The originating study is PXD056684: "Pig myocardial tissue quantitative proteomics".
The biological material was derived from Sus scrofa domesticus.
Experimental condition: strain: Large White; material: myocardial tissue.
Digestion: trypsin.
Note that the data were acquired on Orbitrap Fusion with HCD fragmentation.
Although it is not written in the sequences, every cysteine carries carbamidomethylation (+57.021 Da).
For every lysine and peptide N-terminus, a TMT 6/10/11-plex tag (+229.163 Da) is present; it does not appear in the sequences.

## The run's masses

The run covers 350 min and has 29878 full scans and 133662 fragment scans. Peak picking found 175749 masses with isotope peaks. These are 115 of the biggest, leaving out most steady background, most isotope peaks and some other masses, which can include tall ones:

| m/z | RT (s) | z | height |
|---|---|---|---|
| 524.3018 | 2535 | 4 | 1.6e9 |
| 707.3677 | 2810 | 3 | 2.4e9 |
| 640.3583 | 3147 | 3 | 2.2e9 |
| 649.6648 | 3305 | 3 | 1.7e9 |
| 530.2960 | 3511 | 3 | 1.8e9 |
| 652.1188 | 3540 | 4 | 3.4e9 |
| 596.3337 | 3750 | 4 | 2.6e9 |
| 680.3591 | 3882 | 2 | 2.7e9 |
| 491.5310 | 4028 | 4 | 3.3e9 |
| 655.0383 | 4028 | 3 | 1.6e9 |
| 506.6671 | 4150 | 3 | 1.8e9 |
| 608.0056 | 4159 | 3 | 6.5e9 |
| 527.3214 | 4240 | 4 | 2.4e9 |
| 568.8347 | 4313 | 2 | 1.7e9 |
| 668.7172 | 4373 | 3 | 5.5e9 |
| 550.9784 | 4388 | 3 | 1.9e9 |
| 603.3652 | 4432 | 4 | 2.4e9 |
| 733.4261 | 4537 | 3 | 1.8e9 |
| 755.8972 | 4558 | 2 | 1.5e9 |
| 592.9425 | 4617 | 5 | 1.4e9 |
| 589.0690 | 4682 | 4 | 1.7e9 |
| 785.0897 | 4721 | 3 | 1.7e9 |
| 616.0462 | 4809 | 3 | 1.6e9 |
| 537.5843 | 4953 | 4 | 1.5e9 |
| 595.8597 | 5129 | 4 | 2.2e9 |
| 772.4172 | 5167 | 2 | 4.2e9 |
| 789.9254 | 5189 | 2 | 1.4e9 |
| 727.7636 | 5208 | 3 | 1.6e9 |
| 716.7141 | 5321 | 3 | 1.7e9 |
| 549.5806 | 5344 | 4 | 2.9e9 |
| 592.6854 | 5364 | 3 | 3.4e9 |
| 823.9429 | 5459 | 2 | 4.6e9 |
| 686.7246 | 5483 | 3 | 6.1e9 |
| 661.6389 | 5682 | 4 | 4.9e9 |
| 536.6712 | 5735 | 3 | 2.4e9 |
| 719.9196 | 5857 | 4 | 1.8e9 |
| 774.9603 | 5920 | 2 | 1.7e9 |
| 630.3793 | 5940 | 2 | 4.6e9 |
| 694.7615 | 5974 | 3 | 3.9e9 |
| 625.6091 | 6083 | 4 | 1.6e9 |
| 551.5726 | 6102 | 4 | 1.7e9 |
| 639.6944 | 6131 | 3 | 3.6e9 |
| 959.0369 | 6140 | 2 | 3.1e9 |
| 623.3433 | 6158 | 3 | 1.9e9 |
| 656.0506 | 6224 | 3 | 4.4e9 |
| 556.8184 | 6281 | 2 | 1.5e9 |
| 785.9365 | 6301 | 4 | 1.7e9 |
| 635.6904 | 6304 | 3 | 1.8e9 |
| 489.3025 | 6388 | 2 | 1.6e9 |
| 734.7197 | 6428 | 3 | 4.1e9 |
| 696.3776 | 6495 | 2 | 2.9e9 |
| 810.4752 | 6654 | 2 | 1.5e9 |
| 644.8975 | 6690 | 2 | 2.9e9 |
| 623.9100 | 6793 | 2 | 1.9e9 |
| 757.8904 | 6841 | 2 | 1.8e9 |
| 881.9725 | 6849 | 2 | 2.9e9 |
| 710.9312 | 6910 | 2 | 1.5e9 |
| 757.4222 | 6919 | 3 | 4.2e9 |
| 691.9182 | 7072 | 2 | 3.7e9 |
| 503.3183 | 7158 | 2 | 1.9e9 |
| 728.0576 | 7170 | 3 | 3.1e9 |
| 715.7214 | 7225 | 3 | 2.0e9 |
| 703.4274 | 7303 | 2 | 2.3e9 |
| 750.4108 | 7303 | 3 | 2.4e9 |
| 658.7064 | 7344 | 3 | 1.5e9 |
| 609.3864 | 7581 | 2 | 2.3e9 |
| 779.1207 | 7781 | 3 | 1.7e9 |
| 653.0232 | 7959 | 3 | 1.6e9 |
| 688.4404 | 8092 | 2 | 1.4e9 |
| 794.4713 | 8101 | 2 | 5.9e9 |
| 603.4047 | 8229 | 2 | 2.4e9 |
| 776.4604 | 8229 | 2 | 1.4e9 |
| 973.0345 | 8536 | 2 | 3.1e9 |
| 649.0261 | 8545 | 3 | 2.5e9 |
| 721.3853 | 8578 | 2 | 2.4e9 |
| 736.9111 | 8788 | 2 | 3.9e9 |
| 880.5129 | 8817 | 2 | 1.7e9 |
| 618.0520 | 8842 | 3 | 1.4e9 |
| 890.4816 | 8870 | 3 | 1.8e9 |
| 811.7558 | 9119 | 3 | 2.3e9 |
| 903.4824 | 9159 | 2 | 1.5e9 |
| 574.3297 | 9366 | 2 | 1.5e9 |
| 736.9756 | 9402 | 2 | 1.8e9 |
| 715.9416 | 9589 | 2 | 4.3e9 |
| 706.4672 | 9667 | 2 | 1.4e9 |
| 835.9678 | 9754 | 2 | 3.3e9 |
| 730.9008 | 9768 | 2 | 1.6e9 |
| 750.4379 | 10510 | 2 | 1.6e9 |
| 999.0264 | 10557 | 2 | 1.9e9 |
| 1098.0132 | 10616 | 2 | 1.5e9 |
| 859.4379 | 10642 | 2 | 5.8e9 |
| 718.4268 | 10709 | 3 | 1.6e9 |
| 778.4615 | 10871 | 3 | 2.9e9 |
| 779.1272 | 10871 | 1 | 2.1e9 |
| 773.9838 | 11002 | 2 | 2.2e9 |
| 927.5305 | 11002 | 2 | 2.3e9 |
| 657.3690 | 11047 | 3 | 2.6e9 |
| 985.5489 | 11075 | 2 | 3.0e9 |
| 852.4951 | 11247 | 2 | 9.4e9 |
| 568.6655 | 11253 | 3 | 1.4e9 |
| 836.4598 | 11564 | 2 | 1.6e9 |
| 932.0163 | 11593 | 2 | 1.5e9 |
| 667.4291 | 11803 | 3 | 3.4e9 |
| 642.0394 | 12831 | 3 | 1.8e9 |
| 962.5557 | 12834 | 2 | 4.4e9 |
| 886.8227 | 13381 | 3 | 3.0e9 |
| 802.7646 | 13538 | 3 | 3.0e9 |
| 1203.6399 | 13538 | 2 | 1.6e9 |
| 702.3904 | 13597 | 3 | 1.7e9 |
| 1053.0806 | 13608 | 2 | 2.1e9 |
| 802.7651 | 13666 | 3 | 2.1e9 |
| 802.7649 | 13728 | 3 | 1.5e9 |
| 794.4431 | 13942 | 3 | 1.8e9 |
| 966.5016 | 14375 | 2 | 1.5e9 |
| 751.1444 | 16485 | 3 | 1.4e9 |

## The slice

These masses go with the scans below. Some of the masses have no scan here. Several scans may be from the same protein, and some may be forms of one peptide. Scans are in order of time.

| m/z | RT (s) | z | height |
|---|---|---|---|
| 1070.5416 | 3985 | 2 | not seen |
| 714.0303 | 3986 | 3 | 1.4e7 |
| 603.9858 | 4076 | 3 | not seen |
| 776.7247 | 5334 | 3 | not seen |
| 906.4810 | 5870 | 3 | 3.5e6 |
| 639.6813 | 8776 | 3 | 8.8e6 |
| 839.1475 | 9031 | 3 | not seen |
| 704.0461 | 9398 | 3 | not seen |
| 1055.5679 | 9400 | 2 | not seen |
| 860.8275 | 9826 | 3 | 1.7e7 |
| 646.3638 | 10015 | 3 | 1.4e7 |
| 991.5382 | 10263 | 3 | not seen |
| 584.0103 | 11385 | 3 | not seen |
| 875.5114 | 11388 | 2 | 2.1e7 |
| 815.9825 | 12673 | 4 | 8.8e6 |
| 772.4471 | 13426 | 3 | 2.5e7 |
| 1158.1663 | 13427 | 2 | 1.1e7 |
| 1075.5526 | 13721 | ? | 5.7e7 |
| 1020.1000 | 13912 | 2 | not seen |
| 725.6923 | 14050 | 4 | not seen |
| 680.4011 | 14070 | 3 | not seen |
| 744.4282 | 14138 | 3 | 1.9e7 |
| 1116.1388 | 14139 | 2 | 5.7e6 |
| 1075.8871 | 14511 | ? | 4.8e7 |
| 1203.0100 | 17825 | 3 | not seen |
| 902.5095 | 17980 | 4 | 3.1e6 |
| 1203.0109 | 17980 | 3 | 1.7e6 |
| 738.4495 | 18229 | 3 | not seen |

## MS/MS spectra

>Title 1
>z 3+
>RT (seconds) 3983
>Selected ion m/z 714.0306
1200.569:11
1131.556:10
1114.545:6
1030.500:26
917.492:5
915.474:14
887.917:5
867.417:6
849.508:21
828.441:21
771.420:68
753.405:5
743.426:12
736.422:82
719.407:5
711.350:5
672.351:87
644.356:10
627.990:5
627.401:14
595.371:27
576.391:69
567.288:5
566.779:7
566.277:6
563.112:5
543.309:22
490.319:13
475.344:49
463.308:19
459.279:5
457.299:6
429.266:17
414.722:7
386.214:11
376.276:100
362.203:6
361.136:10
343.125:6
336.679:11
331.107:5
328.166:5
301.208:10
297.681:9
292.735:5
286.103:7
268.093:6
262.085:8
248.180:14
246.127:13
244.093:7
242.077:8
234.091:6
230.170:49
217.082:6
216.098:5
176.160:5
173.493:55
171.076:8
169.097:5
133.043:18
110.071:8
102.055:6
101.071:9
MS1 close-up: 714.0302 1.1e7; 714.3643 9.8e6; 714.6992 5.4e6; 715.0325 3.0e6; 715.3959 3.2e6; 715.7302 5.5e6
Sequences that fit:
#1 AQNEVGSDTCICTVK 99%
Matched peaks: 376.276 is y1+, 475.344 is y2+, 576.391 is y3+, 736.422 is y4+, 849.508 is y5+, 301.208 is b1+, 429.266 is b2+, 543.309 is b3+, 672.351 is b4+, 771.420 is b5+, 828.441 is b6+, 915.474 is b7+, 1030.500 is b8+, 1131.556 is b9+, 753.405 is b5-H2O+, 644.356 is a4+, 743.426 is a5+, 216.098 is int NE-CO, 217.082 is int DT, 234.091 is int TC-CO, 244.093 is int NE, 262.085 is int TC, 361.136 is int GSDT, 101.071 is imm. Q, 102.055 is imm. E, 133.043 is imm. C(cam), 230.170 is tag ion

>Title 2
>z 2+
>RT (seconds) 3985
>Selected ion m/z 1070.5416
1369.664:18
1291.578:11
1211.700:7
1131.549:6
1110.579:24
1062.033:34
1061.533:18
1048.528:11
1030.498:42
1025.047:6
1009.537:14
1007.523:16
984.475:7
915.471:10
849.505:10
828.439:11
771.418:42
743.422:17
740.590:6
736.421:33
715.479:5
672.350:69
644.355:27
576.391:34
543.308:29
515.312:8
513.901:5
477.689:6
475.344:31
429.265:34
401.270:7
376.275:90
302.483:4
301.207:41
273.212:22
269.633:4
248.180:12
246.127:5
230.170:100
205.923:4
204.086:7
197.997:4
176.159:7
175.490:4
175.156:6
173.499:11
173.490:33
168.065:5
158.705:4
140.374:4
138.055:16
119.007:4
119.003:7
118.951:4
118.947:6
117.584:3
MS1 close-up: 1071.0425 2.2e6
Same neutral mass as scan 1, at another charge and at about the same time. The peaks in common include scan 1's b7+, b8+, b9+, y1+, y2+, y3+, y4+ and y5+.
Sequences that fit:
#1 AQNEVGSDTCICTVK 99%
Matched peaks: 376.275 is y1+, 475.344 is y2+, 576.391 is y3+, 736.421 is y4+, 849.505 is y5+, 1009.537 is y6+, 1110.579 is y7+, 1369.664 is y10+, 301.207 is b1+, 429.265 is b2+, 543.308 is b3+, 672.350 is b4+, 771.418 is b5+, 828.439 is b6+, 915.471 is b7+, 1030.498 is b8+, 1131.549 is b9+, 1291.578 is b10+, 273.212 is a1+, 401.270 is a2+, 515.312 is a3+, 644.355 is a4+, 743.422 is a5+, 1061.533 is precursor-H2O++, 1062.033 is precursor-NH3++, 230.170 is tag ion

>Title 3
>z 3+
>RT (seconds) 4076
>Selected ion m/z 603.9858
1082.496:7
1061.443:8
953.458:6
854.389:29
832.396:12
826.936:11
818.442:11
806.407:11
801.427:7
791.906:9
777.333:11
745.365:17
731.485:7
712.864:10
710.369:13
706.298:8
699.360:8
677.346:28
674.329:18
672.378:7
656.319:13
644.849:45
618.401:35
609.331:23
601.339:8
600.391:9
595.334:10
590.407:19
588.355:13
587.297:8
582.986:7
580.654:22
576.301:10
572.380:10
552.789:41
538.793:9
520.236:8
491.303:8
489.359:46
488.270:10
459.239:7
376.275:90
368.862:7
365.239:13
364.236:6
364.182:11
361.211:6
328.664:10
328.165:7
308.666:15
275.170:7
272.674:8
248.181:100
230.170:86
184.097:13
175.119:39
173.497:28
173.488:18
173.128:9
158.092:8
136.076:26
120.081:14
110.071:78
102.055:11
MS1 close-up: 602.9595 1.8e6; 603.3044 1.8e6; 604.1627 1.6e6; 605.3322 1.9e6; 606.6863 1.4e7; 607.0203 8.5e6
Sequences that fit:
#1 NDAGSASCSIELK 99%
Matched peaks: 376.275 is y1+, 489.359 is y2+, 618.401 is y3+, 731.485 is y4+, 459.239 is b2+, 587.297 is b4+, 674.329 is b5+, 745.365 is b6+, 832.396 is b7+, 600.391 is y3-H2O+, 656.319 is b5-H2O+, 1061.443 is b9-H2O+, 102.055 is imm. E, 230.170 is tag ion

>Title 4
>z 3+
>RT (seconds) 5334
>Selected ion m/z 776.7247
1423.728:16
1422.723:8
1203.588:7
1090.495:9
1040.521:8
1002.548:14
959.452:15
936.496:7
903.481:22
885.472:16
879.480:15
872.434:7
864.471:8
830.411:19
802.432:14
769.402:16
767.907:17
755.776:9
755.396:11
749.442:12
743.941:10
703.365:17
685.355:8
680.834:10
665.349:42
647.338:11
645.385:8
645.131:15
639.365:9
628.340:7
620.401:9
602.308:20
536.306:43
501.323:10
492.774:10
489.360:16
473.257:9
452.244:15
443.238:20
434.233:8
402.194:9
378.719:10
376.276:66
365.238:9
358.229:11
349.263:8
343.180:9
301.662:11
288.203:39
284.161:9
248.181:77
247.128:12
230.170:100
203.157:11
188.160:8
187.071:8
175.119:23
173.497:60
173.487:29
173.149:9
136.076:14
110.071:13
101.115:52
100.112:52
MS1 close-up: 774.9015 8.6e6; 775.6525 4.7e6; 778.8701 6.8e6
Sequences that fit:
#1 AGPM(ox)TVTVGETCTLECK 99%
Matched peaks: 376.276 is y1+, 536.306 is y2+, 665.349 is y3+, 879.480 is y5+, 358.229 is b2+, 703.365 is b5+, 802.432 is b6+, 903.481 is b7+, 1002.548 is b8+, 647.338 is y3-H2O+, 639.365 is b5-CH4SO+, 685.355 is b5-H2O+, 885.472 is b7-H2O+, 755.396 is precursor-CH4SO+++, 230.170 is tag ion

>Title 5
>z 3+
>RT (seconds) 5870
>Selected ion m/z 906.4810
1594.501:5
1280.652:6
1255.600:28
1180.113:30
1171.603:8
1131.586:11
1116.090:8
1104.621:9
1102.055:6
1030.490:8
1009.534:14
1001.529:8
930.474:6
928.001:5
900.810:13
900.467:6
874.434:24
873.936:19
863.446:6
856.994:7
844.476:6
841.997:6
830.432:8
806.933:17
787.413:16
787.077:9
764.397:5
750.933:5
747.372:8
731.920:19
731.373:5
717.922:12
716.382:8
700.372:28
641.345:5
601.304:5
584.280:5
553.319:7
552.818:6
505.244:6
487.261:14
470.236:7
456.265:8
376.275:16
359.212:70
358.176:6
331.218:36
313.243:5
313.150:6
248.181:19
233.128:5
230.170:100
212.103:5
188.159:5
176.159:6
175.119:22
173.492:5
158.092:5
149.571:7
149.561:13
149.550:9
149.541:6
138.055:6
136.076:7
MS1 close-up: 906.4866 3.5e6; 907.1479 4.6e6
Sequences that fit:
#1 EPPYFLEKPQSQDVNPNTR 99%
Matched peaks: 175.119 is y1+, 487.261 is y4+, 601.304 is y5+, 700.372 is y6+, 1030.490 is y9+, 1255.600 is y11+, 806.933 is y12++, 928.001 is y14++, 1001.529 is y15++, 1131.586 is y17++, 1180.113 is y18++, 787.077 is y18+++, 359.212 is b1+, 456.265 is b2+, 553.319 is b3+, 716.382 is b4+, 863.446 is b5+, 731.920 is b8++, 844.476 is b10++, 1009.534 is b13++, 1116.090 is b15++, 158.092 is y1-NH3+, 470.236 is y4-NH3+, 584.280 is y5-NH3+, 1171.603 is y18-NH3++, 331.218 is a1+, 900.810 is precursor-NH3+++, 212.103 is int NP, 313.150 is int PQS, 358.176 is int PPY, 505.244 is int PPYF, 747.372 is int PPYFLE, 136.076 is imm. Y, 230.170 is tag ion, 787.413 is y18+++ iso1

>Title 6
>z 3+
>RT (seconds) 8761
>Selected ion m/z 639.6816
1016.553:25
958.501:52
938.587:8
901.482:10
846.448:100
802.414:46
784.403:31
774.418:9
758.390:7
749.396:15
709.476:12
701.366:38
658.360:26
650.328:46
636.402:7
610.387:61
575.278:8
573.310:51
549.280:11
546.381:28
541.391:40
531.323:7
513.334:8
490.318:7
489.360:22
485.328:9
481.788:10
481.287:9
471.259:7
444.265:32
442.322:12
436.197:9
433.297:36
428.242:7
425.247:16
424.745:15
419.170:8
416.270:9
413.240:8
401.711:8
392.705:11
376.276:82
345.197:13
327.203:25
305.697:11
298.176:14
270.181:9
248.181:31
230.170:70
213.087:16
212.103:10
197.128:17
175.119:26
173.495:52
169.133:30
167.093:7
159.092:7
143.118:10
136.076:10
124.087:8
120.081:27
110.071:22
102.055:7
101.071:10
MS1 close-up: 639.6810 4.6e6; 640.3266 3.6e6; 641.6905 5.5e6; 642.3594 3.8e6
Sequences that fit:
#1 DVEQTVGLPVTLTCR 99%
Matched peaks: 175.119 is y1+, 436.197 is y3+, 549.280 is y4+, 650.328 is y5+, 749.396 is y6+, 846.448 is y7+, 1016.553 is y9+, 345.197 is b1+, 444.265 is b2+, 573.310 is b3+, 701.366 is b4+, 802.414 is b5+, 901.482 is b6+, 958.501 is b7+, 419.170 is y3-NH3+, 784.403 is b5-H2O+, 416.270 is a2+, 774.418 is a5+, 270.181 is int VGL, 298.176 is int PVT, 101.071 is imm. Q, 102.055 is imm. E, 230.170 is tag ion

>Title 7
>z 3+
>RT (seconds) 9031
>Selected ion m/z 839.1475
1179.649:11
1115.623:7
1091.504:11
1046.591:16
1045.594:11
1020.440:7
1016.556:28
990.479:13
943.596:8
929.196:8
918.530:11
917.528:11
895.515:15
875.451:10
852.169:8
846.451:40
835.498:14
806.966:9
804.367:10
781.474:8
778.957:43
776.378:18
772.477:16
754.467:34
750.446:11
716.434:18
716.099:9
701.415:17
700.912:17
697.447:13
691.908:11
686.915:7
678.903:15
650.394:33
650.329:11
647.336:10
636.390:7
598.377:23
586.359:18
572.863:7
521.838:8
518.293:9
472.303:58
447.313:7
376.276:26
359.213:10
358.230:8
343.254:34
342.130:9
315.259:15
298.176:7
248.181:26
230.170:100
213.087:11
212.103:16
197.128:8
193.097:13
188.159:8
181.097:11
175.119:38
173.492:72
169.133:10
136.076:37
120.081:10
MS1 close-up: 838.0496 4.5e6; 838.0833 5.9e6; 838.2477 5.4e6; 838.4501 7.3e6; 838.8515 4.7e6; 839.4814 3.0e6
Against scan 6, this peptide measures about 598.40 Da heavier. Recurring here: scan 6's y1+, y5+, y7+ and y9+. Moved by the same mass: that scan's b1+ to 943.596 (b4+ here).
Sequences that fit:
#1 QLKDVEQTVGLPVTLTCR 99%
Matched peaks: 175.119 is y1+, 650.329 is y5+, 846.451 is y7+, 1016.556 is y9+, 1115.623 is y10+, 358.230 is b1+, 943.596 is b4+, 472.303 is b4++, 521.838 is b5++, 586.359 is b6++, 650.394 is b7++, 700.912 is b8++, 750.446 is b9++, 778.957 is b10++, 835.498 is b11++, 691.908 is b8-H2O++, 298.176 is int PVT, 230.170 is tag ion, 701.415 is b8++ iso1
Probably mixed in: IPSAVGYQPTLATDMGTM(ox)QER, charge 3, m/z 837.75; its peaks: 598.377 is b4+, 697.447 is b5+, 754.467 is b6+, 917.528 is b7+, 1045.594 is b8+

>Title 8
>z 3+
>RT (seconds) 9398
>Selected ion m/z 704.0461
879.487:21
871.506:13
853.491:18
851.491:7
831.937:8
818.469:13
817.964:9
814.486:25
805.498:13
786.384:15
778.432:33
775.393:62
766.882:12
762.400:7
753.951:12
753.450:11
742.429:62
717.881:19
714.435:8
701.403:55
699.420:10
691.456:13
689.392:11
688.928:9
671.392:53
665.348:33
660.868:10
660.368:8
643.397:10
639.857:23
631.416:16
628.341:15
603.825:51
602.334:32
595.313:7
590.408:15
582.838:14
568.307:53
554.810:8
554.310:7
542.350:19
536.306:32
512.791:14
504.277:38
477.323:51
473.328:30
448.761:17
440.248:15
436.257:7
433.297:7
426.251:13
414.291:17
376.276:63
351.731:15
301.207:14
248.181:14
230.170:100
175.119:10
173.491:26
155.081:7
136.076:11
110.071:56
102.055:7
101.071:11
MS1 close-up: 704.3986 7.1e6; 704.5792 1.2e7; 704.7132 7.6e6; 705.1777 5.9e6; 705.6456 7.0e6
Sequences that fit:
#1 DTVGVLGTSCILECK 99%
Matched peaks: 376.276 is y1+, 536.306 is y2+, 665.348 is y3+, 778.432 is y4+, 602.334 is b4+, 701.403 is b5+, 814.486 is b6+, 871.506 is b7+, 853.491 is b7-H2O+, 102.055 is imm. E, 230.170 is tag ion

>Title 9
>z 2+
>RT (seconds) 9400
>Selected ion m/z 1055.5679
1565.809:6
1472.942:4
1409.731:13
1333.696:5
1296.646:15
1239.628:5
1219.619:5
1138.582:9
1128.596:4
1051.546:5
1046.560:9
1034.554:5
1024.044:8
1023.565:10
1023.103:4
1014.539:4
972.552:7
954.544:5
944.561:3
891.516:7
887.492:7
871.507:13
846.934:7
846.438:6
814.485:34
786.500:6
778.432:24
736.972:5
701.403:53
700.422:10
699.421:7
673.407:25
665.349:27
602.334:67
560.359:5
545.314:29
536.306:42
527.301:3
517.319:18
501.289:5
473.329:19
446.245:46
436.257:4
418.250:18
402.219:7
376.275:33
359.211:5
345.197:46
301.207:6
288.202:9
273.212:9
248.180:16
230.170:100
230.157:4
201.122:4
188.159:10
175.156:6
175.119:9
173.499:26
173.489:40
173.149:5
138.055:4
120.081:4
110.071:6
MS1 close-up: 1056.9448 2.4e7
Same neutral mass as scan 8, in a different charge state and at about the same time. The peaks in common include that scan's b4+, b5+, b6+, b7+, y1+, y2+, y3+ and y4+.
Sequences that fit:
#1 DTVGVLGTSCILECK 99%
Matched peaks: 376.275 is y1+, 536.306 is y2+, 665.349 is y3+, 778.432 is y4+, 891.516 is y5+, 1051.546 is y6+, 1138.582 is y7+, 1239.628 is y8+, 1296.646 is y9+, 1409.731 is y10+, 1565.809 is y12+, 345.197 is b1+, 446.245 is b2+, 545.314 is b3+, 602.334 is b4+, 701.403 is b5+, 814.485 is b6+, 871.507 is b7+, 972.552 is b8+, 1219.619 is b10+, 527.301 is b3-H2O+, 954.544 is b8-H2O+, 418.250 is a2+, 517.319 is a3+, 673.407 is a5+, 944.561 is a8+, 1046.560 is precursor-H2O++, 201.122 is int TV, 230.170 is tag ion

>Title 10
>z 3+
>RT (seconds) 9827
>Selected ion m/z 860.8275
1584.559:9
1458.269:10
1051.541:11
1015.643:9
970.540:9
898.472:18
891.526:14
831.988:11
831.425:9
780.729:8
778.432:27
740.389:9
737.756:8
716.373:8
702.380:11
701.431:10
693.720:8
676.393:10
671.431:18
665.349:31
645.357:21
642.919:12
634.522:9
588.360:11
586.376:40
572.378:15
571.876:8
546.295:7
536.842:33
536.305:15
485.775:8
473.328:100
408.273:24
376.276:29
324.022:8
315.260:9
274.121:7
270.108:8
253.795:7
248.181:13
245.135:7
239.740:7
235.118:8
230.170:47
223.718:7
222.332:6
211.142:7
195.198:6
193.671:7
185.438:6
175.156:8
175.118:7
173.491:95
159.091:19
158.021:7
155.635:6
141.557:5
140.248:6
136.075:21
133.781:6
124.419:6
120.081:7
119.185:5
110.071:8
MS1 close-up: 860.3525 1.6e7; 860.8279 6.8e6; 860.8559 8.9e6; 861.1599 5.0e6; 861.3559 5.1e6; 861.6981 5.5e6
Against scan 9, this peptide measures about 470.34 Da heavier. Shared peaks include that scan's y1+, y2+, y3+, y4+ and y6+.
Sequences that fit:
#1 LKDTVGVLGTSCILECK 99%
Matched peaks: 376.276 is y1+, 536.305 is y2+, 665.349 is y3+, 778.432 is y4+, 1051.541 is y6+, 408.273 is b3++, 536.842 is b6++, 586.376 is b7++, 642.919 is b8++, 671.431 is b9++, 315.260 is a1+, 230.170 is tag ion

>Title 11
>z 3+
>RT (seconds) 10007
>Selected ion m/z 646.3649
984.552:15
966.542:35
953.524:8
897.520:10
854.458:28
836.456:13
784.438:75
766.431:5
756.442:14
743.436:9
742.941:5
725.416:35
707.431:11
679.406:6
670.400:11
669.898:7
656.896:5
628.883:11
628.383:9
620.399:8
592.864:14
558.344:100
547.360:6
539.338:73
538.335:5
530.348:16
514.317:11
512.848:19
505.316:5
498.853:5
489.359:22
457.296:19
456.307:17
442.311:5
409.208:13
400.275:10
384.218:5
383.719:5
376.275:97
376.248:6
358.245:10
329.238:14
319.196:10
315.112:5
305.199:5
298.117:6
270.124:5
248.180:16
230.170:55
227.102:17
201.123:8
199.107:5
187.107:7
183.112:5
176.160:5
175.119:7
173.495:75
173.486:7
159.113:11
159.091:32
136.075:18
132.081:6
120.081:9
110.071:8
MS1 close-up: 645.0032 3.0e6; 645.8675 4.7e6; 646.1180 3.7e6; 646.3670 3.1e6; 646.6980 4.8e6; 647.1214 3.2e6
Sequences that fit:
#1 VAGTPELSVEWYK 99%
Matched peaks: 376.275 is y1+, 539.338 is y2+, 725.416 is y3+, 854.458 is y4+, 953.524 is y5+, 329.238 is b1+, 400.275 is b2+, 457.296 is b3+, 558.344 is b4+, 784.438 is b6+, 897.520 is b7+, 984.552 is b8+, 836.456 is y4-H2O+, 766.431 is b6-H2O+, 966.542 is b8-H2O+, 530.348 is a4+, 756.442 is a6+, 159.113 is int SV-CO, 183.112 is int LS-H2O, 187.107 is int SV, 199.107 is int TP, 201.123 is int LS, 227.102 is int PE, 136.075 is imm. Y, 159.091 is imm. W, 230.170 is tag ion

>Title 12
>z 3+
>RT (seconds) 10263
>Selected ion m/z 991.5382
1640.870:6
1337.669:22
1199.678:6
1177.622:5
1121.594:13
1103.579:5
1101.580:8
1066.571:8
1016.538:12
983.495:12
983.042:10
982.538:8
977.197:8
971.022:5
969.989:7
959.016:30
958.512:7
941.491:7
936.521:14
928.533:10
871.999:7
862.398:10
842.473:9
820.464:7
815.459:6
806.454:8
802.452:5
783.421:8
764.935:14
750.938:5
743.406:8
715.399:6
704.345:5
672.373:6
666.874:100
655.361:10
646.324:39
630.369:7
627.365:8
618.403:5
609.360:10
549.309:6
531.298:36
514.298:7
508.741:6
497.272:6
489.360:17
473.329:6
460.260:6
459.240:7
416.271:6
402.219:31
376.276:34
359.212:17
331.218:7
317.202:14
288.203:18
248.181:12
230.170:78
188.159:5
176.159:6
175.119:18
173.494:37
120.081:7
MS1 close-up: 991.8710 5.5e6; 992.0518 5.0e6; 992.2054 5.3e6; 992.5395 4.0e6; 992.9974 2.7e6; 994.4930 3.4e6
Sequences that fit:
#1 SVDVTEKDPVTLECVVAGTPELR 99%
Matched peaks: 175.119 is y1+, 288.203 is y2+, 514.298 is y4+, 672.373 is y6+, 743.406 is y7+, 842.473 is y8+, 1101.580 is y10+, 1640.870 is y15+, 1121.594 is y18++, 317.202 is b1+, 416.271 is b2+, 531.298 is b3+, 630.369 is b4+, 609.360 is b7++, 666.874 is b8++, 715.399 is b9++, 764.935 is b10++, 815.459 is b11++, 871.999 is b12++, 936.521 is b13++, 1016.538 is b14++, 497.272 is y4-NH3+, 806.454 is b11-H2O++, 230.170 is tag ion
Probably mixed in: GDGPVQGTIYFELK, charge 2, m/z 991.55; its peaks: 376.276 is y1+, 402.219 is b2+, 459.240 is b3+, 489.360 is y2+, 618.403 is y3+, 655.361 is b5+, 783.421 is b6+, 928.533 is y5+, 941.491 is b8+

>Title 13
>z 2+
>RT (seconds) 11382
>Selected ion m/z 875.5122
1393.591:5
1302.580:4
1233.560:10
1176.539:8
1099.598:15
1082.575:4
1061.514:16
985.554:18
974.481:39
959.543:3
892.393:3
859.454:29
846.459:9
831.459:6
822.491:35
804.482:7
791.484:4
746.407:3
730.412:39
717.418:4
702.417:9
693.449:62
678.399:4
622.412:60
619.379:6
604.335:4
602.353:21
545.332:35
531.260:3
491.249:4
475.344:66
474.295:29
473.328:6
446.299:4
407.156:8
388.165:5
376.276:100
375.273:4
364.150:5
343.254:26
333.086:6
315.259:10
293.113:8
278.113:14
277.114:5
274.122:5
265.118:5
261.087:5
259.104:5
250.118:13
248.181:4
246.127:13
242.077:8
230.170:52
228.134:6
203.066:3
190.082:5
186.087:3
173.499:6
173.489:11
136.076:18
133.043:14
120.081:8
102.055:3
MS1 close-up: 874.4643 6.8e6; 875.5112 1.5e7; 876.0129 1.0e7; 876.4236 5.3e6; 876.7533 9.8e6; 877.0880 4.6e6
Sequences that fit:
#1 TCILEILNSTK 90%
Matched peaks: 376.276 is y1+, 678.399 is y4+, 791.484 is y5+, 491.249 is b2+, 604.335 is b3+, 717.418 is b4+, 846.459 is b5+, 959.543 is b6+, 102.055 is imm. E, 133.043 is imm. C(cam), 230.170 is tag ion

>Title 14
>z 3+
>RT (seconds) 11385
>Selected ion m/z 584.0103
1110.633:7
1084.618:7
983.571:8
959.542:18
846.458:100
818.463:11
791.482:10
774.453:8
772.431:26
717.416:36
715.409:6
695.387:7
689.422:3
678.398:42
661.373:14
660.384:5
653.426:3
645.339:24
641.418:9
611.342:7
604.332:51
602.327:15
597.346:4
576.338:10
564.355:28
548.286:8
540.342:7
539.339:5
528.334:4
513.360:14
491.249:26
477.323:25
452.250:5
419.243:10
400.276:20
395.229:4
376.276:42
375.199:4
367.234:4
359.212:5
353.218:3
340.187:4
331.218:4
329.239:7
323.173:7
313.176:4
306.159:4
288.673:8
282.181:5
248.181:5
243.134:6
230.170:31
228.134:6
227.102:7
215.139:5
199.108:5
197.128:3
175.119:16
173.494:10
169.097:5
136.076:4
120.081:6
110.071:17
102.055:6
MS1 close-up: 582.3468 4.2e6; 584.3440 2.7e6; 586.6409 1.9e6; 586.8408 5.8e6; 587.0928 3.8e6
Same neutral mass as scan 13, at another charge and at about the same time. Shared peaks include scan 13's b2+, b3+, b4+, b5+, b6+, y1+, y4+ and y5+.
Sequences that fit:
#1 TCILEILNSTK 99%
Matched peaks: 376.276 is y1+, 477.323 is y2+, 564.355 is y3+, 678.398 is y4+, 791.482 is y5+, 331.218 is b1+, 491.249 is b2+, 604.332 is b3+, 717.416 is b4+, 846.458 is b5+, 959.542 is b6+, 660.384 is y4-H2O+, 661.373 is y4-NH3+, 774.453 is y5-NH3+, 576.338 is a3+, 689.422 is a4+, 818.463 is a5+, 215.139 is int LE-CO, 228.134 is int LN, 243.134 is int LE, 102.055 is imm. E, 230.170 is tag ion
Probably mixed in: VAIQLNDTHPALAIPELMR, charge 4, m/z 583.58; its peaks: 175.119 is y1+, 306.159 is y2+, 400.276 is b2+, 419.243 is y3+, 513.360 is b3+, 548.286 is y4+, 641.418 is b4+, 645.339 is y5+, 983.571 is b7+, 1084.618 is b8+, 1110.633 is y10+

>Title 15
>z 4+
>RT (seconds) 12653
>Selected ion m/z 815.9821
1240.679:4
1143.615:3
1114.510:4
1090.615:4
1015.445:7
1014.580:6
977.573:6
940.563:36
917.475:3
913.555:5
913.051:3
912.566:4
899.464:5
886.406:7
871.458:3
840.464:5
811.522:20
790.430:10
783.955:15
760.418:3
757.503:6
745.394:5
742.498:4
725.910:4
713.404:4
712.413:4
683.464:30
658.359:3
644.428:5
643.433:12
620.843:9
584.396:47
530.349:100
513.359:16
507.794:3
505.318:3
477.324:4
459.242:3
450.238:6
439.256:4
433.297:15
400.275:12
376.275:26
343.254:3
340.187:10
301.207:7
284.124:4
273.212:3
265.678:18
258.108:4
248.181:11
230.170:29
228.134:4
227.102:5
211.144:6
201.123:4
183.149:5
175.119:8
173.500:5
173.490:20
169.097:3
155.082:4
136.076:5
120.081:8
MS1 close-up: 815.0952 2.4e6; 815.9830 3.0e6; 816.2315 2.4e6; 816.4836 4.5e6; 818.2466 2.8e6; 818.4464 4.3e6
Sequences that fit:
#1 AVLAVQEPPSFVKEPEPLEVLPGK 99%
Matched peaks: 376.275 is y1+, 433.297 is y2+, 530.349 is y3+, 265.678 is y3++, 643.433 is y4+, 742.498 is y5+, 301.207 is b1+, 400.275 is b2+, 513.359 is b3+, 584.396 is b4+, 683.464 is b5+, 811.522 is b6+, 940.563 is b7+, 913.051 is b13++, 977.573 is b14++, 1090.615 is b16++, 273.212 is a1+, 912.566 is a7+, 155.082 is int PG, 183.149 is int PL-CO, 211.144 is int PL, 227.102 is int EP, 228.134 is int VQ, 258.108 is int QE, 340.187 is int EPL, 439.256 is int PLEV, 713.404 is int KEPE, 120.081 is imm. F, 230.170 is tag ion, 913.555 is b13++ iso1

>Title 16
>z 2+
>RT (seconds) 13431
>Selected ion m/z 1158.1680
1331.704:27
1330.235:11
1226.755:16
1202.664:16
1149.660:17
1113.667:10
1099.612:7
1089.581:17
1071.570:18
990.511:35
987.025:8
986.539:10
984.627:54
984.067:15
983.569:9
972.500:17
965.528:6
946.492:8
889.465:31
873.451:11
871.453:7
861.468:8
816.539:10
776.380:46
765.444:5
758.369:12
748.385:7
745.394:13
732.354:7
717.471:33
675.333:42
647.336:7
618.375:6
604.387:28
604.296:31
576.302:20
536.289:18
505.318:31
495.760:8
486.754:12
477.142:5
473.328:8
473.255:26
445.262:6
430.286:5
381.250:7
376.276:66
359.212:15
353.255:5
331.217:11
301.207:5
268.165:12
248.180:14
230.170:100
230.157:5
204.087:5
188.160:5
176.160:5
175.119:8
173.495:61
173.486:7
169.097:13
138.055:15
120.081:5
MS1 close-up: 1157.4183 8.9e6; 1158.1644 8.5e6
Sequences that fit:
#1 ENMATLTVLEPAVIVEK 99%
Matched peaks: 376.276 is y1+, 505.318 is y2+, 604.387 is y3+, 717.471 is y4+, 816.539 is y5+, 984.627 is y7+, 1113.667 is y8+, 1226.755 is y9+, 359.212 is b1+, 473.255 is b2+, 604.296 is b3+, 675.333 is b4+, 776.380 is b5+, 889.465 is b6+, 990.511 is b7+, 1089.581 is b8+, 1202.664 is b9+, 1331.704 is b10+, 758.369 is b5-H2O+, 871.453 is b6-H2O+, 972.500 is b7-H2O+, 1071.570 is b8-H2O+, 331.217 is a1+, 445.262 is a2+, 576.302 is a3+, 647.336 is a4+, 748.385 is a5+, 861.468 is a6+, 1149.660 is precursor-NH3++, 169.097 is int PA, 268.165 is int PAV, 381.250 is int PAVI, 230.170 is tag ion

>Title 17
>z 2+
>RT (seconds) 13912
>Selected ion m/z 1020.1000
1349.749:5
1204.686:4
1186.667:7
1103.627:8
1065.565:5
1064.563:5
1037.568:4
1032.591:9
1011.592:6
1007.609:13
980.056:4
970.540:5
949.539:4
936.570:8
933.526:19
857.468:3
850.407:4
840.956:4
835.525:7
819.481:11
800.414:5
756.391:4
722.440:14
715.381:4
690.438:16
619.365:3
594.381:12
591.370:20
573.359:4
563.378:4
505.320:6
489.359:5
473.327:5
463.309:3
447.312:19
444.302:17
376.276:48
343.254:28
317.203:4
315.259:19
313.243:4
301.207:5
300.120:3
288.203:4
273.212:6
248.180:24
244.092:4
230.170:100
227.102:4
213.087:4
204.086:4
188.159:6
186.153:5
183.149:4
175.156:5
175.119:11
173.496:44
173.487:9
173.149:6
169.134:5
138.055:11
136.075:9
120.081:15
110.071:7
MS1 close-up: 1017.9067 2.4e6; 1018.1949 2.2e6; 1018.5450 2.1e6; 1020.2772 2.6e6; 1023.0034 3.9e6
Sequences that fit:
#1 ITFVENVATLQFAK 99%
Matched peaks: 376.276 is y1+, 447.312 is y2+, 594.381 is y3+, 722.440 is y4+, 835.525 is y5+, 936.570 is y6+, 1007.609 is y7+, 343.254 is b1+, 444.302 is b2+, 591.370 is b3+, 690.438 is b4+, 819.481 is b5+, 933.526 is b6+, 1032.591 is b7+, 1103.627 is b8+, 1204.686 is b9+, 573.359 is b3-H2O+, 1186.667 is b9-H2O+, 315.259 is a1+, 563.378 is a3+, 1011.592 is precursor-NH3++, 244.092 is int EN, 120.081 is imm. F, 230.170 is tag ion

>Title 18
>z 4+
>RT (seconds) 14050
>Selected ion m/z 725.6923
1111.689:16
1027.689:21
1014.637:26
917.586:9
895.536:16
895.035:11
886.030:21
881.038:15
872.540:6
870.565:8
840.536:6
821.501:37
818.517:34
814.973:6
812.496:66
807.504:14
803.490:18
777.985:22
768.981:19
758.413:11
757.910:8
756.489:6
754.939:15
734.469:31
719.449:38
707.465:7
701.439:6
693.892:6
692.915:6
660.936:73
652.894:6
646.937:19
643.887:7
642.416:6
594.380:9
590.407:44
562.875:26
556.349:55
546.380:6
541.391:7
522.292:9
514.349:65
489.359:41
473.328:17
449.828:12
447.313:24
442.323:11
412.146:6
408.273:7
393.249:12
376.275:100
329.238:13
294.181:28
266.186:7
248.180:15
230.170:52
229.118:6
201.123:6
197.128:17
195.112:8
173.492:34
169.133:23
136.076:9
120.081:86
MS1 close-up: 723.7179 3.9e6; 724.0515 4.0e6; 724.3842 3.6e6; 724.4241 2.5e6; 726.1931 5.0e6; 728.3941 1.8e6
Sequences that fit:
#1 VIVKEPPVFSSFPPVVETLK 99%
Matched peaks: 376.275 is y1+, 489.359 is y2+, 590.407 is y3+, 719.449 is y4+, 818.517 is y5+, 917.586 is y6+, 1014.637 is y7+, 1111.689 is y8+, 556.349 is y8++, 329.238 is b1+, 442.323 is b2+, 541.391 is b3+, 449.828 is b4++, 1027.689 is b5+, 514.349 is b5++, 562.875 is b6++, 660.936 is b8++, 734.469 is b9++, 777.985 is b10++, 821.501 is b11++, 895.035 is b12++, 701.439 is y4-H2O+, 768.981 is b10-H2O++, 812.496 is b11-H2O++, 886.030 is b12-H2O++, 169.133 is int PV-CO, 195.112 is int PP, 197.128 is int PV, 201.123 is int VE-CO, 229.118 is int VE, 294.181 is int PPV, 393.249 is int PPVV, 522.292 is int PPVVE, 120.081 is imm. F, 230.170 is tag ion, 895.536 is b12++ iso1

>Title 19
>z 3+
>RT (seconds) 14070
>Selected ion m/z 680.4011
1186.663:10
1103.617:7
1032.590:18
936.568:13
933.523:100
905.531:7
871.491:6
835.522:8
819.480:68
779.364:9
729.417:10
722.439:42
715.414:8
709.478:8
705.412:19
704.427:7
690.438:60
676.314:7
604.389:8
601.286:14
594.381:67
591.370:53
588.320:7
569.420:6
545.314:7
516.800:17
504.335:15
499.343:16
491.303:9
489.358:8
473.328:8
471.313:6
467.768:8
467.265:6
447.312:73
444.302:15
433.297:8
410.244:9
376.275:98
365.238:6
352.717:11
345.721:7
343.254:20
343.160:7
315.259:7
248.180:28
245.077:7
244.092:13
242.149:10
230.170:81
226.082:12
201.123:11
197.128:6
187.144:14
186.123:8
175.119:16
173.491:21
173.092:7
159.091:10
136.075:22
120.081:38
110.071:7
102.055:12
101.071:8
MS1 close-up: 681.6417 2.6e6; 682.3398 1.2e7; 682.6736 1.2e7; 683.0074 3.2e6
Same neutral mass as scan 17, in a different charge state, but 3 min later. Recurring here: that scan's b6+, b7+, y1+, y2+, y3+, y4+, y5+ and y6+.
Sequences that fit:
#1 ITFVENVATLQFAK 99%
Matched peaks: 376.275 is y1+, 447.312 is y2+, 594.381 is y3+, 722.439 is y4+, 835.522 is y5+, 936.568 is y6+, 343.254 is b1+, 444.302 is b2+, 591.370 is b3+, 690.438 is b4+, 819.480 is b5+, 933.523 is b6+, 1032.590 is b7+, 704.427 is y4-H2O+, 705.412 is y4-NH3+, 1186.663 is b9-H2O+, 315.259 is a1+, 905.531 is a6+, 173.092 is int AT, 226.082 is int EN-H2O, 242.149 is int LQ, 244.092 is int EN, 343.160 is int VEN, 101.071 is imm. Q, 102.055 is imm. E, 120.081 is imm. F, 230.170 is tag ion

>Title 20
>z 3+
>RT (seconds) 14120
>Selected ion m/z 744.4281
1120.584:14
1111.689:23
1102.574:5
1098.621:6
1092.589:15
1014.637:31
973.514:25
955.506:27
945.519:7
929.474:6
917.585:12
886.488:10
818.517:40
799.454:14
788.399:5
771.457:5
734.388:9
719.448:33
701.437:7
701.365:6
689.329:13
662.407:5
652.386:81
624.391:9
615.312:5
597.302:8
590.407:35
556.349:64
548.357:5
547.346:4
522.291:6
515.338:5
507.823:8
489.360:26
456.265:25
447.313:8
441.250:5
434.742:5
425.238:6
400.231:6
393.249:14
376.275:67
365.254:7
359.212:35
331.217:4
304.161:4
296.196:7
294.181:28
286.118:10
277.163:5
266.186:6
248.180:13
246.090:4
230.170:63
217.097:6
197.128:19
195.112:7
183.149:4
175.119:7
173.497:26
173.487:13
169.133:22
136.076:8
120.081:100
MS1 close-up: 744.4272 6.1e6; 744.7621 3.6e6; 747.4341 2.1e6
Relative to scan 18, this peptide measures about 668.48 Da lighter. Shared peaks include that scan's y2+, y3+, y4+, y5+, y6+, y7+, y8+ and y8++. Shifted by that mass: that scan's b5+ to 359.212 (b1+ here).
Sequences that fit:
#1 EPPVFSSFPPVVETLK 99%
Matched peaks: 376.275 is y1+, 489.360 is y2+, 590.407 is y3+, 719.448 is y4+, 818.517 is y5+, 917.585 is y6+, 1014.637 is y7+, 507.823 is y7++, 1111.689 is y8+, 556.349 is y8++, 359.212 is b1+, 456.265 is b2+, 652.386 is b4+, 799.454 is b5+, 886.488 is b6+, 973.514 is b7+, 1120.584 is b8+, 701.437 is y4-H2O+, 547.346 is y8-H2O++, 955.506 is b7-H2O+, 1102.574 is b8-H2O+, 331.217 is a1+, 624.391 is a4+, 771.457 is a5+, 945.519 is a7+, 1092.589 is a8+, 169.133 is int PV-CO, 195.112 is int PP, 197.128 is int PV, 294.181 is int PPV, 296.196 is int PVV, 393.249 is int PPVV, 425.238 is int PVVE, 441.250 is int PPVF, 522.291 is int PPVVE, 615.312 is int PPVFSS, 120.081 is imm. F, 230.170 is tag ion

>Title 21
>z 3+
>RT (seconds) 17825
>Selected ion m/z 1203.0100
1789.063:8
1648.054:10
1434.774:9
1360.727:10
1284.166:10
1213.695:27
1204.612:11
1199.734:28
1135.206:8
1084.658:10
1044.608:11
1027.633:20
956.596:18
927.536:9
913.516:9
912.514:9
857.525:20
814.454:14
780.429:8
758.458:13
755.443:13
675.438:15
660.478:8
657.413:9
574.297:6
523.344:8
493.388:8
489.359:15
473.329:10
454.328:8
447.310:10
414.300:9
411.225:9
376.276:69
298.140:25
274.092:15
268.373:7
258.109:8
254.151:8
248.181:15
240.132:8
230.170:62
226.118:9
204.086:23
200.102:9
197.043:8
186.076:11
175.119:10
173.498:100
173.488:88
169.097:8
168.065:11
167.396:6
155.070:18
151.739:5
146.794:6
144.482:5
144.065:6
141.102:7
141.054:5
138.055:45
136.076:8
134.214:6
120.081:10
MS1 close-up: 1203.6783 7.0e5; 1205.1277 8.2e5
Sequences that fit:
#1 LNSLTVVAGEPAELQASIEGAQPISVQWLK 90%
Matched peaks: 376.276 is y1+, 489.359 is y2+, 675.438 is y3+, 1199.734 is y8+, 657.413 is b4+, 758.458 is b5+, 857.525 is b6+, 956.596 is b7+, 1027.633 is b8+, 1084.658 is b9+, 1213.695 is b10+, 258.109 is int AGE, 298.140 is int EPA, 411.225 is int PAEL, 230.170 is tag ion

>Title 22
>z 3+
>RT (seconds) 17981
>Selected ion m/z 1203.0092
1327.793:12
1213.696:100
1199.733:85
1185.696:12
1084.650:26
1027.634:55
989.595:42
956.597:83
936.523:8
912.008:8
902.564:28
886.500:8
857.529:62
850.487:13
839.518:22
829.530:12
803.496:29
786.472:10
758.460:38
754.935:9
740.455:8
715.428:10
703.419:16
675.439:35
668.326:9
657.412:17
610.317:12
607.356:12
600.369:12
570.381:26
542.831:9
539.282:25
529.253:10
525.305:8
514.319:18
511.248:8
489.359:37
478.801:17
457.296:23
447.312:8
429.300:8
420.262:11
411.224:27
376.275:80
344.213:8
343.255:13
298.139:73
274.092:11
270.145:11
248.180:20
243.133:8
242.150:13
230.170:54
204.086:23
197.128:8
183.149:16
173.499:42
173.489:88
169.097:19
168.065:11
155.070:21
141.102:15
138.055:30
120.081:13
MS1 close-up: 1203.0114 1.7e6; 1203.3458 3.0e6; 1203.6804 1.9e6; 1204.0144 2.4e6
Same precursor as scan 21, but 3 min later. The peaks in common include scan 21's b7+, b8+, b9+, b10+, y1+, y2+, y3+ and y8+.
Sequences that fit:
#1 LNSLTVVAGEPAELQASIEGAQPISVQWLK 98%
Matched peaks: 376.275 is y1+, 489.359 is y2+, 675.439 is y3+, 803.496 is y4+, 902.564 is y5+, 989.595 is y6+, 1199.733 is y8+, 600.369 is y8++, 1327.793 is y9+, 343.255 is b1+, 457.296 is b2+, 657.412 is b4+, 758.460 is b5+, 857.529 is b6+, 956.597 is b7+, 1027.634 is b8+, 1084.650 is b9+, 1213.696 is b10+, 786.472 is y4-NH3+, 740.455 is b5-H2O+, 839.518 is b6-H2O+, 429.300 is a2+, 829.530 is a6+, 1185.696 is a10+, 141.102 is int PA-CO, 169.097 is int PA, 242.150 is int LQ, 243.133 is int EL, 298.139 is int EPA, 411.224 is int PAEL, 525.305 is int PISVQ, 539.282 is int PAELQ, 610.317 is int PAELQA, 230.170 is tag ion

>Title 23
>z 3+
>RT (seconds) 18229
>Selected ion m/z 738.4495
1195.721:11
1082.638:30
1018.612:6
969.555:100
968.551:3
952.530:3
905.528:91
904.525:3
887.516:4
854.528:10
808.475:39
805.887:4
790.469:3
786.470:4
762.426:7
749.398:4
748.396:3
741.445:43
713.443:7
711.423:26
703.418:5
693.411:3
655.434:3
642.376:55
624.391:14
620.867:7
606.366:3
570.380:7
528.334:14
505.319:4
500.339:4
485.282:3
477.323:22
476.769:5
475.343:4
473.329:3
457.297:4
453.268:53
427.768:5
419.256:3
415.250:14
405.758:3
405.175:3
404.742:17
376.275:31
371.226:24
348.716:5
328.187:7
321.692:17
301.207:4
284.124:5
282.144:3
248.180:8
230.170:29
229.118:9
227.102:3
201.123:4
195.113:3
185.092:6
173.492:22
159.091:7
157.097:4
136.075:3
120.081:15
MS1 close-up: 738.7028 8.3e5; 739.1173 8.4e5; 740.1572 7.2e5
Sequences that fit:
#1 ANINVLDLIIPPSFTK 99%
Matched peaks: 376.275 is y1+, 477.323 is y2+, 624.391 is y3+, 711.423 is y4+, 808.475 is y5+, 404.742 is y5++, 905.528 is y6+, 453.268 is y6++, 1018.612 is y7+, 301.207 is b1+, 415.250 is b2+, 528.334 is b3+, 642.376 is b4+, 741.445 is b5+, 854.528 is b6+, 969.555 is b7+, 1082.638 is b8+, 1195.721 is b9+, 693.411 is y4-H2O+, 790.469 is y5-H2O+, 887.516 is y6-H2O+, 952.530 is b7-NH3+, 500.339 is a3+, 157.097 is int PS-CO, 185.092 is int PS, 195.113 is int PP, 201.123 is int LD-CO, 229.118 is int LD, 282.144 is int PPS, 328.187 is int VLD, 120.081 is imm. F, 230.170 is tag ion

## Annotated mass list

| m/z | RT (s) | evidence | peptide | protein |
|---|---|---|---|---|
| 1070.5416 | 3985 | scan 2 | AQNEVGSDTCICTVK | Titin (A0A480SN35) |
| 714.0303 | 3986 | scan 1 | AQNEVGSDTCICTVK | Titin (A0A480SN35) |
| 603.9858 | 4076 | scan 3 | NDAGSASCSIELK | Titin (A0A480SN35) |
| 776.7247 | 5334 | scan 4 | AGPM(ox)TVTVGETCTLECK | Titin (A0A480SN35) |
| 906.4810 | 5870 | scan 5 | EPPYFLEKPQSQDVNPNTR | Titin (A0A480SN35) |
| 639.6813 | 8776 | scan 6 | DVEQTVGLPVTLTCR | Titin (A0A480SN35) |
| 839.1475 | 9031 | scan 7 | QLKDVEQTVGLPVTLTCR | Titin (A0A480SN35) |
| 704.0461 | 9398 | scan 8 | DTVGVLGTSCILECK | Titin (A0A480SN35) |
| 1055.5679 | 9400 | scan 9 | DTVGVLGTSCILECK | Titin (A0A480SN35) |
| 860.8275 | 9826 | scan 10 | LKDTVGVLGTSCILECK | Titin (A0A480SN35) |
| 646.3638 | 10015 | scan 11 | VAGTPELSVEWYK | Titin (A0A480SN35) |
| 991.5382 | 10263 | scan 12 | SVDVTEKDPVTLECVVAGTPELR | Titin (A0A480SN35) |
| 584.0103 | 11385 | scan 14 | TCILEILNSTK | Titin (A0A480SN35) |
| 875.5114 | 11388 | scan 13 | TCILEILNSTK | Titin (A0A480SN35) |
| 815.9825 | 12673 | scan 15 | AVLAVQEPPSFVKEPEPLEVLPGK | Titin (A0A480SN35) |
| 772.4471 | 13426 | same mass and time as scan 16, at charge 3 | ENMATLTVLEPAVIVEK | Titin (A0A480SN35) |
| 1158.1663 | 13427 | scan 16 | ENMATLTVLEPAVIVEK | Titin (A0A480SN35) |
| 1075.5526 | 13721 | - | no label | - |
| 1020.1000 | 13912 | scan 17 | ITFVENVATLQFAK | Titin (A0A480SN35) |
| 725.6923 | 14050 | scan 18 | VIVKEPPVFSSFPPVVETLK | Titin (A0A480SN35) |
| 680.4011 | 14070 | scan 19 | ITFVENVATLQFAK | Titin (A0A480SN35) |
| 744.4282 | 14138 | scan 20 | EPPVFSSFPPVVETLK | Titin (A0A480SN35) |
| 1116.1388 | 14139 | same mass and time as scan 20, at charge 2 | EPPVFSSFPPVVETLK | Titin (A0A480SN35) |
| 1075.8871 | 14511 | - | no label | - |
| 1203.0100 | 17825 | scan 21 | LNSLTVVAGEPAELQASIEGAQPISVQWLK | Titin (A0A480SN35) |
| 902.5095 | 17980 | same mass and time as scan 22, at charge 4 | LNSLTVVAGEPAELQASIEGAQPISVQWLK | Titin (A0A480SN35) |
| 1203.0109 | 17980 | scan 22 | LNSLTVVAGEPAELQASIEGAQPISVQWLK | Titin (A0A480SN35) |
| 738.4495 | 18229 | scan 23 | ANINVLDLIIPPSFTK | Titin (A0A480SN35) |

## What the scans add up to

- Scans 1, 2, 3, 4, 5, 6, 7, 8, 9, 10, 11, 12, 13, 14, 15, 16, 17, 18, 19, 20, 21, 22 and 23: 18 peptides of Titin (A0A480SN35). These scans cover residues 131-146, 233-251, 405-417, 616-638, 978-997, 1058-1072, 1083-1112, 1126-1139, 1160-1206, 1273-1289, 1352-1375, 1507-1517 and 1647-1664 of its 28113 residues.